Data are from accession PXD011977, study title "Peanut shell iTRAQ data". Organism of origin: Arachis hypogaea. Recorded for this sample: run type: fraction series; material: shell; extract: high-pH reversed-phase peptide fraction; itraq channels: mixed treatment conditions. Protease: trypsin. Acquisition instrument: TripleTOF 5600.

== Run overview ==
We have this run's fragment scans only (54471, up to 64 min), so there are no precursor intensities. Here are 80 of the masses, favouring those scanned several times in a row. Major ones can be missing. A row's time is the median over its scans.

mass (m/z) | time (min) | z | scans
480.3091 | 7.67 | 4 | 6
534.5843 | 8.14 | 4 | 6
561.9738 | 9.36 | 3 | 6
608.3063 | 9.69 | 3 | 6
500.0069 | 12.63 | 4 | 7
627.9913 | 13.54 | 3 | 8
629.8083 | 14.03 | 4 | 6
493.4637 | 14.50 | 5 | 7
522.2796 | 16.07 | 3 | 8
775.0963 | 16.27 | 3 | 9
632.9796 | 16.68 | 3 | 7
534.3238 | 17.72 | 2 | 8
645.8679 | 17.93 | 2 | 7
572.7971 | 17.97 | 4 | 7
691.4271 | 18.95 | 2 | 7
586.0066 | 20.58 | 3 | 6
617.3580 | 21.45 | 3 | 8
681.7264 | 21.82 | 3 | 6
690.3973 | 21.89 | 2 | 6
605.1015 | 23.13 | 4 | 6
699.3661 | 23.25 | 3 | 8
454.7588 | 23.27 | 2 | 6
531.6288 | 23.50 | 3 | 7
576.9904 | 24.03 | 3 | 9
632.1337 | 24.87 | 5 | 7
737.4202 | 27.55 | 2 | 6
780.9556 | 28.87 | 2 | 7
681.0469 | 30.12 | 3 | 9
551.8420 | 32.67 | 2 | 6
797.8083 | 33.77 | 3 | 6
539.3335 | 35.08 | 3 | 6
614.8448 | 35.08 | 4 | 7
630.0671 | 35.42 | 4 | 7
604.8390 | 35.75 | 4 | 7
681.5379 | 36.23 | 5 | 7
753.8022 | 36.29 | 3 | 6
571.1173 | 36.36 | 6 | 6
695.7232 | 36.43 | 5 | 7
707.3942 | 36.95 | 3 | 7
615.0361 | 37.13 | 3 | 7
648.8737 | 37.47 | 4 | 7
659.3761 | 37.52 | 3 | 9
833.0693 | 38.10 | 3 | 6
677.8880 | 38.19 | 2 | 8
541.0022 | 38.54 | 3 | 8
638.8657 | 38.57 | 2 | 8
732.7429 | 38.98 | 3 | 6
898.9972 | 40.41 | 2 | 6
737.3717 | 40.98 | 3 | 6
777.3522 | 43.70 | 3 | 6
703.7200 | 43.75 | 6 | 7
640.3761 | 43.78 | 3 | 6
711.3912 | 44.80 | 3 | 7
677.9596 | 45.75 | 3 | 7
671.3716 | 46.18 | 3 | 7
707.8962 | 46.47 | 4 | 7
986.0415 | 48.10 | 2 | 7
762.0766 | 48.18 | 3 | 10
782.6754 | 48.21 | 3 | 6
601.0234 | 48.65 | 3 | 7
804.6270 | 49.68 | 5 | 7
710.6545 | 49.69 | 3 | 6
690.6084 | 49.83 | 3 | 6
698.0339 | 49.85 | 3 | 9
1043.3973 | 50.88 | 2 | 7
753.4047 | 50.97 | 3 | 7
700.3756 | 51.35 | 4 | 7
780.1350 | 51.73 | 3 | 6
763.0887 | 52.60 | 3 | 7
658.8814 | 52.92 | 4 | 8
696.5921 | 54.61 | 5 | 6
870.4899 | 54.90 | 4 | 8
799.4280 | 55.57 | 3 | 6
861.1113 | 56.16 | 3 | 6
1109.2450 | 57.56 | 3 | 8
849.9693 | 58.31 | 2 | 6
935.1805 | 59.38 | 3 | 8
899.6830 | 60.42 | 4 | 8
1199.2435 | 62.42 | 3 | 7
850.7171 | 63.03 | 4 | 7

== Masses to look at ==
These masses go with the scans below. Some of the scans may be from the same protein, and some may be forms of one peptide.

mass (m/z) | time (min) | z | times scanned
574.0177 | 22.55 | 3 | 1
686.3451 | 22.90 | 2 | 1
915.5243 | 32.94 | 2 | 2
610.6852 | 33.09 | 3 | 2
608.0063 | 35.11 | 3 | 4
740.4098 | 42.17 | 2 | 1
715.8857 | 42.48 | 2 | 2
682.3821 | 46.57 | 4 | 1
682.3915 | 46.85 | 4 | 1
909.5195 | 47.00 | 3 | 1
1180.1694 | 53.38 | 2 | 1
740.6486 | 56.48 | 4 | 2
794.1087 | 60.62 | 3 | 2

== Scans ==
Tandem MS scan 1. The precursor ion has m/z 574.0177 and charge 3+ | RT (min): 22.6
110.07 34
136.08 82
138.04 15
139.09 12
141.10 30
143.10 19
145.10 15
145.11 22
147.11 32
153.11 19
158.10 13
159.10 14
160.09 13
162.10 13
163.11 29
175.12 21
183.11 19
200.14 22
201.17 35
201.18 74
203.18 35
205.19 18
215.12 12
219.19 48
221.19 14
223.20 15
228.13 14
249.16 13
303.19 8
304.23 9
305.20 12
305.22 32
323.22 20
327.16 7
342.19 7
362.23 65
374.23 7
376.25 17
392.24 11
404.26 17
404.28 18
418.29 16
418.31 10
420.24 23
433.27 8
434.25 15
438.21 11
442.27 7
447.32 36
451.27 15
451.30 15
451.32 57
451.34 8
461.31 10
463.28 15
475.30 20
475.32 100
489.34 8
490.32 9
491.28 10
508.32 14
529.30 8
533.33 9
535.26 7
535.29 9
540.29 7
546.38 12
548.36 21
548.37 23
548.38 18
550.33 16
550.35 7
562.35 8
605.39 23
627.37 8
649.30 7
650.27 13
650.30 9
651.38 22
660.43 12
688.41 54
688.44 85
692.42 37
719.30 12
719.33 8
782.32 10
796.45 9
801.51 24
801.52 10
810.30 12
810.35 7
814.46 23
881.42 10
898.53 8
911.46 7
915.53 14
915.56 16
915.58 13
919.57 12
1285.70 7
Potential peptides: {"[iTRAQ8plex]-GLVNLNISGPK[iTRAQ8plex]": 0.90}
Fragment annotation:
mz,ion
451.32,y1
548.37,y2
605.39,y3
303.19,y3 2+
692.42,y4
919.57,y6
362.23,b1
475.32,b2
688.44,b4
801.51,b5
915.56,b6
451.27,y6-H2O 2+
898.53,b6-NH3
447.32,a2
546.38,a3
660.43,a4

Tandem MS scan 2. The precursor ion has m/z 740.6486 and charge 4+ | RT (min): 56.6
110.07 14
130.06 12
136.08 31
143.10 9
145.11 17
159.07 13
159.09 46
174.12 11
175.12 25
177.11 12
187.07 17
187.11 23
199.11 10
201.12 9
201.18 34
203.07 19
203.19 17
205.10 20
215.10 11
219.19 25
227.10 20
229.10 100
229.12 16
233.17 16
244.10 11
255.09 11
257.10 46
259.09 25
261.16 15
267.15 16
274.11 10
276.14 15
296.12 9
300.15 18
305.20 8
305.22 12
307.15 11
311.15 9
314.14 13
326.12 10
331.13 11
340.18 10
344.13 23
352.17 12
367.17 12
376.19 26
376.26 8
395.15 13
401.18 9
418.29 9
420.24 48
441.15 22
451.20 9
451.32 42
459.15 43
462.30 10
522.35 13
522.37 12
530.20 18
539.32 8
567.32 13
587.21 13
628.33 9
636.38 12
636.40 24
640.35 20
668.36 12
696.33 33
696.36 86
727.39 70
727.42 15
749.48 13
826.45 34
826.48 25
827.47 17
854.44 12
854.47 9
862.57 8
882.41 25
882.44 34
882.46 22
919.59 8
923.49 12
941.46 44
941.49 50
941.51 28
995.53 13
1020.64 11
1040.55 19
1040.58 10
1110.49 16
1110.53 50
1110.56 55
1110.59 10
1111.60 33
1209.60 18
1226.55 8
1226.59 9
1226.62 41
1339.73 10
Potential peptides: {"[iTRAQ8plex]-DFEWIDVFGAAPESATGLLNAK[iTRAQ8plex]": 0.99}
Fragment annotation:
mz,ion
451.32,y1
522.35,y2
636.40,y3
749.48,y4
862.57,y5
919.59,y6
1020.64,y7
420.24,b1
567.32,b2
882.44,b4
995.53,b5
1110.53,b6
1209.60,b7
539.32,a2
668.36,a3
854.44,a4
159.09,immonium W

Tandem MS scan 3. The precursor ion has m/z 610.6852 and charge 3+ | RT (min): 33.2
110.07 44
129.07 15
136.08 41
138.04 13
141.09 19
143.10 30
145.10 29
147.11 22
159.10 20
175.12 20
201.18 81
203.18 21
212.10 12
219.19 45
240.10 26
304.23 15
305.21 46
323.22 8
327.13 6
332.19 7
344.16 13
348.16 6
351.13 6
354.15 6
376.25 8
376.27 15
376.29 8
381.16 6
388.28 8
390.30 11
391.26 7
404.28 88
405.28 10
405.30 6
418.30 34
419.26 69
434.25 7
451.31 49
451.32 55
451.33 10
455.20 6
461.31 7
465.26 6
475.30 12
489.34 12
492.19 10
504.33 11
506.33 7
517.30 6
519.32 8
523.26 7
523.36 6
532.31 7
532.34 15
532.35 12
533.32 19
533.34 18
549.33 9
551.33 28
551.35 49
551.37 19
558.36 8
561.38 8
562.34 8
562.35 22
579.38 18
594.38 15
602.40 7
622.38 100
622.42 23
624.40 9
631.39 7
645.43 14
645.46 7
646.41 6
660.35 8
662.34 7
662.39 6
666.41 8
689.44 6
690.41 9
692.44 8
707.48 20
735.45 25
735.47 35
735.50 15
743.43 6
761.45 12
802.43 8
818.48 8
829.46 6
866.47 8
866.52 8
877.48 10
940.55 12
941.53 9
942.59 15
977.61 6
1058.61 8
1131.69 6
Potential peptides: {"[iTRAQ8plex]-VFAIMEQQQK[iTRAQ8plex]": 0.99}
Fragment annotation:
mz,ion
451.32,y1
579.38,y2
404.28,b1
551.35,b2
622.38,b3
735.47,b4
866.52,b5
562.35,y2-NH3
690.41,y3-NH3
818.48,y4-NH3
533.34,b2-H2O
376.29,a1
523.36,a2
594.38,a3
707.48,a4
305.21,whole tag

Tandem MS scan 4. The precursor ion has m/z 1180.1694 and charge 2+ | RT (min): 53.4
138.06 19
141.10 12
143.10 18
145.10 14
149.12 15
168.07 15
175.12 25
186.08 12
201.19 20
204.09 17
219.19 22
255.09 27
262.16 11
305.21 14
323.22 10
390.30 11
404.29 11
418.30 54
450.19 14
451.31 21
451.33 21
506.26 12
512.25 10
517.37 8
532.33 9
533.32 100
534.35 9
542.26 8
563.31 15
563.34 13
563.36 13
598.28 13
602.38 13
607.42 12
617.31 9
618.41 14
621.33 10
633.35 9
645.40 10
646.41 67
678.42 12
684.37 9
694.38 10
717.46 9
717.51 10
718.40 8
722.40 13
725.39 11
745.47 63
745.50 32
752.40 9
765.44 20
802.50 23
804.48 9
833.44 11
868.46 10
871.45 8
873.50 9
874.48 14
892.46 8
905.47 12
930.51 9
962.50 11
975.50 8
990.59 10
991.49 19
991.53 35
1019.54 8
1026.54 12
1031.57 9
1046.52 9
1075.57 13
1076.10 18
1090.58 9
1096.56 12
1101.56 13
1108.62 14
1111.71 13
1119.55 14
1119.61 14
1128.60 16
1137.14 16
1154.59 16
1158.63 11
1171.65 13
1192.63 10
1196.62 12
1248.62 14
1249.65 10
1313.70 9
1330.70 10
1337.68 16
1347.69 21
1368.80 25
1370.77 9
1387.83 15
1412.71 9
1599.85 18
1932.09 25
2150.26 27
Potential peptides: {"[iTRAQ8plex]-LDLVGPIVEQPEYNLLSR": 0.99}
Fragment annotation:
mz,ion
175.12,y1
765.44,y6
991.53,y8
1248.62,y10
1347.69,y11
418.30,b1
533.32,b2
646.41,b3
745.47,b4
802.50,b5
1111.71,b8
1368.80,b10
1101.56,y9-H2O
962.50,y17-H2O 2+
390.30,a1
618.41,a3
1171.65,parent-NH3 2+
305.21,whole tag

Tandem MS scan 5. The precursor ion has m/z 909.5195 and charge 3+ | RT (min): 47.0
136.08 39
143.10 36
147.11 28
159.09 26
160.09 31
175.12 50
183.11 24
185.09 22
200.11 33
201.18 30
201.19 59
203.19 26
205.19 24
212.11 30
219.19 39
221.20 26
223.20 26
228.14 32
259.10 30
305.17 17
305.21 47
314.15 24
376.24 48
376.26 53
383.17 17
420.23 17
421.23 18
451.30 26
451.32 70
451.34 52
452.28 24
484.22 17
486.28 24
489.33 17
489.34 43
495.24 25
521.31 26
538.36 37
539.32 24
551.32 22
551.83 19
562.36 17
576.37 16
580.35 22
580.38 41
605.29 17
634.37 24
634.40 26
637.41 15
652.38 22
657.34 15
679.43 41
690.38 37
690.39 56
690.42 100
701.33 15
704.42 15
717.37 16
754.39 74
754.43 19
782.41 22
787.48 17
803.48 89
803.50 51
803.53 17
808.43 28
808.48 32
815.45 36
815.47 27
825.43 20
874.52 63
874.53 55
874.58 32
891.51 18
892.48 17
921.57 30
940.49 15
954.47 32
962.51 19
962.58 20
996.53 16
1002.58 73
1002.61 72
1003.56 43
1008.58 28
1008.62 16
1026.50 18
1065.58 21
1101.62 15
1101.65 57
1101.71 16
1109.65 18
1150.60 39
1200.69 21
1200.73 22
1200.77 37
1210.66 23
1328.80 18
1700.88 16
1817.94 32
Potential peptides: {"[iTRAQ8plex]-AISNLAQVVQTSTTSIEVEK[iTRAQ8plex]": 0.99}
Fragment annotation:
mz,ion
451.32,y1
679.43,y3
808.48,y4
921.57,y5
1008.58,y6
1109.65,y7
1210.66,y8
376.24,b1
489.33,b2
576.37,b3
690.42,b4
803.50,b5
874.53,b6
1002.58,b7
1101.65,b8
1200.73,b9
1328.80,b10
562.36,y2-H2O
452.28,y5-H2O 2+
305.21,whole tag

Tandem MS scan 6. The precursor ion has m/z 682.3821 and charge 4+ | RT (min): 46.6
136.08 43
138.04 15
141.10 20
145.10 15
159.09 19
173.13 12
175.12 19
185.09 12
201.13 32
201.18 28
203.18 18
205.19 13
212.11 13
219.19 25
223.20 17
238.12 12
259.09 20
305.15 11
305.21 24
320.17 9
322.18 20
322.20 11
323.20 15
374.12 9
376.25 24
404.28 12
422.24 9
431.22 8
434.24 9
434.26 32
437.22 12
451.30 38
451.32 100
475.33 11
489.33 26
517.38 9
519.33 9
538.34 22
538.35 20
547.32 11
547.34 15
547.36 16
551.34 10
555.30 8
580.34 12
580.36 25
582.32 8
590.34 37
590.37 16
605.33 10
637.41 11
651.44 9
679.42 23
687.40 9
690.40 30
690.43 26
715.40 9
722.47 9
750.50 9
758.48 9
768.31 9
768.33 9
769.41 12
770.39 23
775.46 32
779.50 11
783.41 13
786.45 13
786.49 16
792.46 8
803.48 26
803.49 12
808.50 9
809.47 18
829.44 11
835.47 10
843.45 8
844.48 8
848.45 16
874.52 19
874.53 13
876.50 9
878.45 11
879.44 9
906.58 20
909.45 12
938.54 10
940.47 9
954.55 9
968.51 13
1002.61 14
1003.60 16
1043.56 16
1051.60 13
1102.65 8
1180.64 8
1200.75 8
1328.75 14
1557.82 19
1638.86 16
Same neutral mass as scan 5, in a different charge state and at about the same time. The peaks in common include scan 5's b1, b2, b4, b5, b6, b9, y1 and y3.
Potential peptides: {"[iTRAQ8plex]-AISNLAQVVQTSTTSIEVEK[iTRAQ8plex]": 0.90}
Fragment annotation:
mz,ion
451.32,y1
580.36,y2
679.42,y3
376.25,b1
489.33,b2
690.40,b4
803.49,b5
874.53,b6
1200.75,b9
786.45,b5-NH3
305.21,whole tag

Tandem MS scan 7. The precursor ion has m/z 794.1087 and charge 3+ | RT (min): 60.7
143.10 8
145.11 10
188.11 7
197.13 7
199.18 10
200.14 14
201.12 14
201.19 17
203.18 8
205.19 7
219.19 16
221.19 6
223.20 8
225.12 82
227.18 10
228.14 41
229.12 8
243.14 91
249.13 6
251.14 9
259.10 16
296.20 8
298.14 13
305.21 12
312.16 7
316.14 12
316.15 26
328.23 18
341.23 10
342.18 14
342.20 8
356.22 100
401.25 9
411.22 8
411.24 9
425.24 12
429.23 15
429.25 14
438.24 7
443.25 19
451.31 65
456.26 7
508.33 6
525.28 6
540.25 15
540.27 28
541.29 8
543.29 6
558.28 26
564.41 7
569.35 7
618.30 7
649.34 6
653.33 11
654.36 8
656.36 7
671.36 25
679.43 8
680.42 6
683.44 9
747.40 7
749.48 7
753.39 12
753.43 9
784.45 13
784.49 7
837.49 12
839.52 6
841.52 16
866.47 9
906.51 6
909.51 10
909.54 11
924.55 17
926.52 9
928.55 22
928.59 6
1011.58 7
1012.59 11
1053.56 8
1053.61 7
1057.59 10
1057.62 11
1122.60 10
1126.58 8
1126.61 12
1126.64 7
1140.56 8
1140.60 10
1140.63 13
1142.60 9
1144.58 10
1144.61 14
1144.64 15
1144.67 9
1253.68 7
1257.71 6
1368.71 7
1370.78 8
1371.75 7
Potential peptides: none found

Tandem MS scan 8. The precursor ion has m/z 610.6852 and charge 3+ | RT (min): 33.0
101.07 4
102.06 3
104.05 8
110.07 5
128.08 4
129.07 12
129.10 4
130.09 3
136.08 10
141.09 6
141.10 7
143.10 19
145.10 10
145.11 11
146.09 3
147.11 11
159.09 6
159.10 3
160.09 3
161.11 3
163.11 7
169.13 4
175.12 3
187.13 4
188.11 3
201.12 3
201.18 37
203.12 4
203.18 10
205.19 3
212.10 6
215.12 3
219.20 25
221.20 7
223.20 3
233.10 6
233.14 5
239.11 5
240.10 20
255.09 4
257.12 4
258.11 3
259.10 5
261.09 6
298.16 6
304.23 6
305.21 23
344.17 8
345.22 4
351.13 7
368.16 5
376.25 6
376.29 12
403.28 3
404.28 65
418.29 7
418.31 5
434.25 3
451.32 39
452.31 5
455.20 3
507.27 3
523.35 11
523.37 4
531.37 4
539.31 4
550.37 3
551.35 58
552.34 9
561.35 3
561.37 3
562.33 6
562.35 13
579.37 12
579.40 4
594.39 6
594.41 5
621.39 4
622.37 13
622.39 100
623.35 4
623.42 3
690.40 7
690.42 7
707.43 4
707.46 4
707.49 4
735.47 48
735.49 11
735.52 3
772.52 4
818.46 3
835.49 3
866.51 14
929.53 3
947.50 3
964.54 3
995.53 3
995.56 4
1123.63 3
The same precursor as scan 3 and at about the same time. Recurring here: that scan's b1, b2, b3, b4, b5, y1 and y2.
Potential peptides: {"[iTRAQ8plex]-VFAIMEQQQK[iTRAQ8plex]": 0.99}
Fragment annotation:
mz,ion
451.32,y1
579.37,y2
707.43,y3
835.49,y4
964.54,y5
404.28,b1
551.35,b2
622.39,b3
735.47,b4
866.51,b5
995.56,b6
1123.63,b7
561.37,y2-H2O
562.35,y2-NH3
690.42,y3-NH3
818.46,y4-NH3
947.50,y5-NH3
376.29,a1
523.35,a2
594.39,a3
233.10,internal ME-CO
240.10,internal EQ-H2O
257.12,internal QQ
258.11,internal EQ
261.09,internal ME
101.07,immonium Q
102.06,immonium E
104.05,immonium M
305.21,whole tag

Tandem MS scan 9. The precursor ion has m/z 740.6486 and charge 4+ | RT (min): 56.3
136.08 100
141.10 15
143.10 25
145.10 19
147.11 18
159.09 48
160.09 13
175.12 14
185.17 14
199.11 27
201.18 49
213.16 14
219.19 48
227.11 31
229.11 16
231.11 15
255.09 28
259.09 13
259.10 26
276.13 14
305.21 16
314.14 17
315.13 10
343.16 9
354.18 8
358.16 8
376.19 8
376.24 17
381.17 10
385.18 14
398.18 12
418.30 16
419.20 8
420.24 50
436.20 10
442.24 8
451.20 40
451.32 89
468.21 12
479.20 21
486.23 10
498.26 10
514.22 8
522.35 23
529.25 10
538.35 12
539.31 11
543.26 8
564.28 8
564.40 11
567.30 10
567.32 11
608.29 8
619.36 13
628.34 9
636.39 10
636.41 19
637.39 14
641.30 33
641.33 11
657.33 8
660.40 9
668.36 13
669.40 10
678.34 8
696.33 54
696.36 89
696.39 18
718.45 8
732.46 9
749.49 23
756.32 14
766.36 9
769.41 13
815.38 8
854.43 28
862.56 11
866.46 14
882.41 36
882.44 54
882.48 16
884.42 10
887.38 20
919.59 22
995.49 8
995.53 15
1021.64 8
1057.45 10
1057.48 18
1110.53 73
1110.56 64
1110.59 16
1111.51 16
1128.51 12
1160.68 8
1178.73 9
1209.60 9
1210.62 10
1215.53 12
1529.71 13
Same precursor as scan 2 and at about the same time. The peaks in common include that scan's b6, b7, y1, y2, y3, y4, y5 and y6.
Potential peptides: {"[iTRAQ8plex]-DFEWIDVFGAAPESATGLLNAK[iTRAQ8plex]": 0.99}
Fragment annotation:
mz,ion
451.32,y1
522.35,y2
636.39,y3
749.49,y4
862.56,y5
919.59,y6
420.24,b1
567.32,b2
696.36,b3
882.44,b4
995.53,b5
1110.53,b6
1209.60,b7
619.36,y3-NH3
732.46,y4-NH3
1160.68,y9-H2O
678.34,b3-H2O
539.31,a2
668.36,a3
854.43,a4
276.13,internal FGA
159.09,immonium W
305.21,whole tag
160.09,immonium W isotope

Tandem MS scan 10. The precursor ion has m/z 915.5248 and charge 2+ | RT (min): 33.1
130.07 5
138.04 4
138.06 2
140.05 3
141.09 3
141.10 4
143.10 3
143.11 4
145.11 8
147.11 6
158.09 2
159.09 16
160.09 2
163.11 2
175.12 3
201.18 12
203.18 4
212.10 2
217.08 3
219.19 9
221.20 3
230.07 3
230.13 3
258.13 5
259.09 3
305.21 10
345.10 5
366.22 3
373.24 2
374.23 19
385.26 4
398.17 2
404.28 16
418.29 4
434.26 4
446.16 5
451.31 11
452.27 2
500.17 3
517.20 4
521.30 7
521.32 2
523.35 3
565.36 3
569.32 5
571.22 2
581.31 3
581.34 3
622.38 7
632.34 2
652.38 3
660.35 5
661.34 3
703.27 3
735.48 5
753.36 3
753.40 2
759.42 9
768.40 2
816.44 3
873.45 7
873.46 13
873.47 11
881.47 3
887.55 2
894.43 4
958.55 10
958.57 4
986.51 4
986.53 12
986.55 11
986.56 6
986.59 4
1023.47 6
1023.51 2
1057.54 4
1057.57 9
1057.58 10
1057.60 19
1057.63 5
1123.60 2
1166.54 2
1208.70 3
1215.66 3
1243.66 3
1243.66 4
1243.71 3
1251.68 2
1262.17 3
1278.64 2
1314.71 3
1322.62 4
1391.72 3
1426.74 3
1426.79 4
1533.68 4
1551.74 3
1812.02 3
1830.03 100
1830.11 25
The same neutral mass as scan 3, in a different charge state and at about the same time. Shared peaks include that scan's b1, b3, b4 and y1.
Potential peptides: {"[iTRAQ8plex]-VFAIMEQQQK[iTRAQ8plex]": 0.90}
Fragment annotation:
mz,ion
451.31,y1
1426.79,y9
404.28,b1
622.38,b3
735.48,b4
1123.60,b7
1251.68,b8
523.35,a2

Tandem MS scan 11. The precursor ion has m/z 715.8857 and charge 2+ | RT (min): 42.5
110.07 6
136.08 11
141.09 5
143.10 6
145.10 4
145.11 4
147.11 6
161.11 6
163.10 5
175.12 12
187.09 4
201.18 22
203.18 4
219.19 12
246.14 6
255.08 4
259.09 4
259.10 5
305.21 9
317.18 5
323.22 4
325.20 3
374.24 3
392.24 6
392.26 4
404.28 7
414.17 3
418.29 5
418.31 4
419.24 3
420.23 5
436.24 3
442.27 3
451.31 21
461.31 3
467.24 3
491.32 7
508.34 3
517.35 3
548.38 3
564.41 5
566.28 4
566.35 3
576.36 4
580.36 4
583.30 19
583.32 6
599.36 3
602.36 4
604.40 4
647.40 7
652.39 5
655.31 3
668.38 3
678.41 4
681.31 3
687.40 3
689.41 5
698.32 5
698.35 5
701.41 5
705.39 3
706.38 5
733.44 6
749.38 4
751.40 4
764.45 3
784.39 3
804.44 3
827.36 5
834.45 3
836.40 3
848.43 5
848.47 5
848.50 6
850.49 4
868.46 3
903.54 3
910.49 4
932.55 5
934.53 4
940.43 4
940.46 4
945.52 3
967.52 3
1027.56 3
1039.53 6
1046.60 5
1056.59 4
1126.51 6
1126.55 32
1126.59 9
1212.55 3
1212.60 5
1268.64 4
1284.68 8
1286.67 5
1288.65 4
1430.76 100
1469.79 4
Potential peptides: {"[iTRAQ8plex]-SVLEDFFNR": 0.90}
Fragment annotation:
mz,ion
175.12,y1
436.24,y3
583.30,y4
698.32,y5
827.36,y6
940.46,y7
1039.53,y8
392.24,b1
491.32,b2
604.40,b3
733.44,b4
848.47,b5
566.28,y4-NH3
1430.76,parent
305.21,whole tag

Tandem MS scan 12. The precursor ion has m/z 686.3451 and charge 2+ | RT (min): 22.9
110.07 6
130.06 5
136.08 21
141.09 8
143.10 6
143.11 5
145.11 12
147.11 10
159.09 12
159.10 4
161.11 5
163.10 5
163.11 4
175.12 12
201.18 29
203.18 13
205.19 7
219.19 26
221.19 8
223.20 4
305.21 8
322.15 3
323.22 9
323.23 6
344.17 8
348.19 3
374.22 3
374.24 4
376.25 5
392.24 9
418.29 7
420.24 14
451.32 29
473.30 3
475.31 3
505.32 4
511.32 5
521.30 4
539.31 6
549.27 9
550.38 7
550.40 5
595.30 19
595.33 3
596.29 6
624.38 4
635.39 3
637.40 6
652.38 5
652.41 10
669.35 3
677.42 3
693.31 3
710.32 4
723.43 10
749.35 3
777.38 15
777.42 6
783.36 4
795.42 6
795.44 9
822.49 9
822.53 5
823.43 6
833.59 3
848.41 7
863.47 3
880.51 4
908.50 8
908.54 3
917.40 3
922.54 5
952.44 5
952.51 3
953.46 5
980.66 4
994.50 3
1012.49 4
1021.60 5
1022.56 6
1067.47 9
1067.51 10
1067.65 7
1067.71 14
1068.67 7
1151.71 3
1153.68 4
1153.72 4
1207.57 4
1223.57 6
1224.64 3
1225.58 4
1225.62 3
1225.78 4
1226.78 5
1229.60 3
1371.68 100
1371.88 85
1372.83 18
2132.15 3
Potential peptides: {"[iTRAQ8plex]-DEIDAYWR": 0.90}
Fragment annotation:
mz,ion
175.12,y1
595.30,y4
710.32,y5
952.44,y7
420.24,b1
549.27,b2
777.38,b4
848.41,b5
344.17,y2-NH3
693.31,y5-NH3
392.24,a1
521.30,a2
1371.68,parent
136.08,immonium Y
159.09,immonium W

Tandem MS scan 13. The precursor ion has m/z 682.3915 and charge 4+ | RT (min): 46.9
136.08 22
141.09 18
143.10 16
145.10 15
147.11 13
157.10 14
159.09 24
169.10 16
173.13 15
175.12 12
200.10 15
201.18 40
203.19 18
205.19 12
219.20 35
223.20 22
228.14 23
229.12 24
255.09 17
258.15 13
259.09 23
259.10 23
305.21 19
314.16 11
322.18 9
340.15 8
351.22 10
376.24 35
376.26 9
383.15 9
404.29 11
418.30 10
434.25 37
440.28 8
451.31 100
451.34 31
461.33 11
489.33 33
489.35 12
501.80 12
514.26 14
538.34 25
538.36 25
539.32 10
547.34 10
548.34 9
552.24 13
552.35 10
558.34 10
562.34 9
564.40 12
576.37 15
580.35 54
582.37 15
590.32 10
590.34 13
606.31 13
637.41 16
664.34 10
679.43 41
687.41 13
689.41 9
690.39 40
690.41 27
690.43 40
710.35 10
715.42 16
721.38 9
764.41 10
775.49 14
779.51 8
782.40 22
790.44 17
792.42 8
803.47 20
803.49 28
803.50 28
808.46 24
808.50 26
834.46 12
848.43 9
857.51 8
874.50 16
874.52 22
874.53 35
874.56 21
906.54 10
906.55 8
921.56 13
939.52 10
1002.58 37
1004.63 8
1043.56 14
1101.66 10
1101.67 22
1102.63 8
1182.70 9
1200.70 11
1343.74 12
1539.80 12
The same neutral mass as scan 5, at another charge and at about the same time. Shared peaks include scan 5's b4, b5, b6, b7, b8, y1, y3 and y5.
Potential peptides: {"[iTRAQ8plex]-AISNLAQVVQTSTTSIEVEK[iTRAQ8plex]": 0.99}
Fragment annotation:
mz,ion
451.31,y1
580.35,y2
679.43,y3
808.46,y4
921.56,y5
376.24,b1
489.33,b2
576.37,b3
690.41,b4
803.49,b5
874.53,b6
1002.58,b7
1101.66,b8
857.51,b6-NH3
1182.70,b9-H2O
461.33,a2

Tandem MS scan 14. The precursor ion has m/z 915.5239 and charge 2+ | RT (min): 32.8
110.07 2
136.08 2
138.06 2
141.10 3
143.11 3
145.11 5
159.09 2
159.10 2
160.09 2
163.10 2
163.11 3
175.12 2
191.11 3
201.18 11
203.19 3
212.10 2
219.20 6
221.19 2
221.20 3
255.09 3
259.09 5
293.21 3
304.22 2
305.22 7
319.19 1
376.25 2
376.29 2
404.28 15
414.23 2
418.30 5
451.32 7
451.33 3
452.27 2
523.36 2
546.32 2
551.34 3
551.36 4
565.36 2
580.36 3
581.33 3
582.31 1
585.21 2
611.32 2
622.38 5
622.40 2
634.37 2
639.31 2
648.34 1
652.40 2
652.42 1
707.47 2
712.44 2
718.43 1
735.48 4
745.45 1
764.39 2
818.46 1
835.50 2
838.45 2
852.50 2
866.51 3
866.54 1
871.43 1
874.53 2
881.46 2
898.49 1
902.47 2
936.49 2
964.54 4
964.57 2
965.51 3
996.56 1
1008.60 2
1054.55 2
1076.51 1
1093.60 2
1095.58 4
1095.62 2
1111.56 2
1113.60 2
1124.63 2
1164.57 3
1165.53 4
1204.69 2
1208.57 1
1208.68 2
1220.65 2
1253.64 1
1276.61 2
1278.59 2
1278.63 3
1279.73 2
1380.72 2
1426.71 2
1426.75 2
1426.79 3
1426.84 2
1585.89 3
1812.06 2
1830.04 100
The same neutral mass as scan 3, at another charge and at about the same time. Recurring here: that scan's b1, b3, b4, b5 and y1.
Potential peptides: {"[iTRAQ8plex]-VFAIMEQQQK[iTRAQ8plex]": 0.90}
Fragment annotation:
mz,ion
451.32,y1
835.50,y4
964.54,y5
1095.58,y6
1208.68,y7
1426.75,y9
404.28,b1
622.38,b3
735.48,b4
866.51,b5
818.46,y4-NH3
376.29,a1
523.36,a2
1830.04,parent
305.22,whole tag

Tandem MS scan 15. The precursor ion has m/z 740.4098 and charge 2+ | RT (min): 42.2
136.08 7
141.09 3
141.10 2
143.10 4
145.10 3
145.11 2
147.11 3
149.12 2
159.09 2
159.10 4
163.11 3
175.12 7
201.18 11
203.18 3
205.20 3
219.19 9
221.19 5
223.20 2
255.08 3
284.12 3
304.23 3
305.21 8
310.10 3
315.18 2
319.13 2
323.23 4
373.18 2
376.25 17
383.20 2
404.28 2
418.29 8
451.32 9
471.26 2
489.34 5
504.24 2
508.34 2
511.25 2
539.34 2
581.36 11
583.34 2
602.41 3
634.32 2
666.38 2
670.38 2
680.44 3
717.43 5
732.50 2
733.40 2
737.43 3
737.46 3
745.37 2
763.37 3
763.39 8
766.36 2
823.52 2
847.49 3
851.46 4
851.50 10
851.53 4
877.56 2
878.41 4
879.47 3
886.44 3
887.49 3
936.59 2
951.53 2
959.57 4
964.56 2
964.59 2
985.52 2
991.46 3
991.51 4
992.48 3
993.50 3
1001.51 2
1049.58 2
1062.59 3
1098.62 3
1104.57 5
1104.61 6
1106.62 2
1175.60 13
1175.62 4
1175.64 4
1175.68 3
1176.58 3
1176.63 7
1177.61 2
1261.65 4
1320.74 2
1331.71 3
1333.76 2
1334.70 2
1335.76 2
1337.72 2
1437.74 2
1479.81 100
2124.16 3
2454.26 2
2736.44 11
Potential peptides: {"[iTRAQ8plex]-ALLDELMGSAR": 0.90}
Fragment annotation:
mz,ion
175.12,y1
634.32,y6
763.37,y7
878.41,y8
1104.57,y10
376.25,b1
489.34,b2
602.41,b3
717.43,b4
959.57,b6
315.18,y3-H2O
373.18,y4-NH3
745.37,y7-H2O
1479.81,parent
305.21,whole tag

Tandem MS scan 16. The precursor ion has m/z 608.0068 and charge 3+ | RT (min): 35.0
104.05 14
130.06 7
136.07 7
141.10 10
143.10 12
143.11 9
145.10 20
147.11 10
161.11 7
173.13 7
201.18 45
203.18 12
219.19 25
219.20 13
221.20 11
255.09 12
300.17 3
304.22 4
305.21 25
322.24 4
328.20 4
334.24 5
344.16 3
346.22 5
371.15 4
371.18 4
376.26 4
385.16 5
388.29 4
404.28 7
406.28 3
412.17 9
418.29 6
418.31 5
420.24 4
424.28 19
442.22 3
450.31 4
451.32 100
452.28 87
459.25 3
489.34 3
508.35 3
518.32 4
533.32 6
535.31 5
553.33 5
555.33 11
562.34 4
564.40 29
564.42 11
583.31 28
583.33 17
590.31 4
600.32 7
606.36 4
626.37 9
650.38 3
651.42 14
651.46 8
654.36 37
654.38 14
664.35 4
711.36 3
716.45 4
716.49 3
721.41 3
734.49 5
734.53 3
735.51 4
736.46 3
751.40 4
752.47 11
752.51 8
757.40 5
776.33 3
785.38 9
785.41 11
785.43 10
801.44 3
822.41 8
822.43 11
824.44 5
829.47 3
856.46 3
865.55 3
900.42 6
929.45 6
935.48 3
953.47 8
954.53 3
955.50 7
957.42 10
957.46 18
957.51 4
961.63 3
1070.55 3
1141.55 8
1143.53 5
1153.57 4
Potential peptides: {"[iTRAQ8plex]-FMAMN[Deamidated]GLTSLK[iTRAQ8plex]": 0.99}
Fragment annotation:
mz,ion
451.32,y1
564.40,y2
651.42,y3
752.47,y4
452.28,b1
583.31,b2
654.36,b3
785.41,b4
900.42,b5
957.46,b6
1070.55,b7
1153.57,b8-H2O
424.28,a1
555.33,a2
626.37,a3
757.40,a4
929.45,a6
104.05,immonium M
305.21,whole tag

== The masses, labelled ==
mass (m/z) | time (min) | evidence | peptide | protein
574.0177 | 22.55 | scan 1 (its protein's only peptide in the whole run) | [iTRAQ8plex]-GLVNLNISGPK[iTRAQ8plex] | ENTH domain-containing protein (A0A445D9U4) (rests on one peptide)
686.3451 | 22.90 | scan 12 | [iTRAQ8plex]-DEIDAYWR | Uncharacterized protein (A0A444YWT5)
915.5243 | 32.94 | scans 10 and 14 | [iTRAQ8plex]-VFAIMEQQQK[iTRAQ8plex] | Histidine--tRNA ligase, cytoplasmic (A0A445DKF6)
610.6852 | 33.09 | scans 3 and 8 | [iTRAQ8plex]-VFAIMEQQQK[iTRAQ8plex] | Histidine--tRNA ligase, cytoplasmic (A0A445DKF6)
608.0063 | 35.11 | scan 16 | [iTRAQ8plex]-FMAMN[Deamidated]GLTSLK[iTRAQ8plex] | Histidine--tRNA ligase, cytoplasmic (A0A445DKF6)
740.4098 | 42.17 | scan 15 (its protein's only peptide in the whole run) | [iTRAQ8plex]-ALLDELMGSAR | Luc7-like protein (A0A445A7D7) (rests on one peptide)
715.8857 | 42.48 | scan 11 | [iTRAQ8plex]-SVLEDFFNR | Uncharacterized protein (A0A444ZUC3)
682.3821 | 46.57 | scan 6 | [iTRAQ8plex]-AISNLAQVVQTSTTSIEVEK[iTRAQ8plex] | Uncharacterized protein (A0A444YWT5)
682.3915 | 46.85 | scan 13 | [iTRAQ8plex]-AISNLAQVVQTSTTSIEVEK[iTRAQ8plex] | Uncharacterized protein (A0A444YWT5)
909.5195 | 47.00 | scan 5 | [iTRAQ8plex]-AISNLAQVVQTSTTSIEVEK[iTRAQ8plex] | Uncharacterized protein (A0A444YWT5)
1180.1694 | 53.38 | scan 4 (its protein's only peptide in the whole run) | [iTRAQ8plex]-LDLVGPIVEQPEYNLLSR | Probable voltage-gated potassium channel subunit beta (A0A445AHB6) (rests on one peptide)
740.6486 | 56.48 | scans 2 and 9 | [iTRAQ8plex]-DFEWIDVFGAAPESATGLLNAK[iTRAQ8plex] | Phospholipase A1 (A0A445A4R0)
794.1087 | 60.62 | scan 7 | unknown | -

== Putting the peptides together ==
- Scans 3, 8, 10, 14 and 16: 2 peptides of Histidine--tRNA ligase, cytoplasmic (Ahy_A04g021479, A0A445DKF6). These scans cover residues 522-532 and 763-772 of its 875 residues.
- Scans 5, 6, 12 and 13: 2 peptides of Uncharacterized protein (Ahy_B06g086129, A0A444YWT5). These scans cover residues 24-31 and 43-62 of its 137 residues.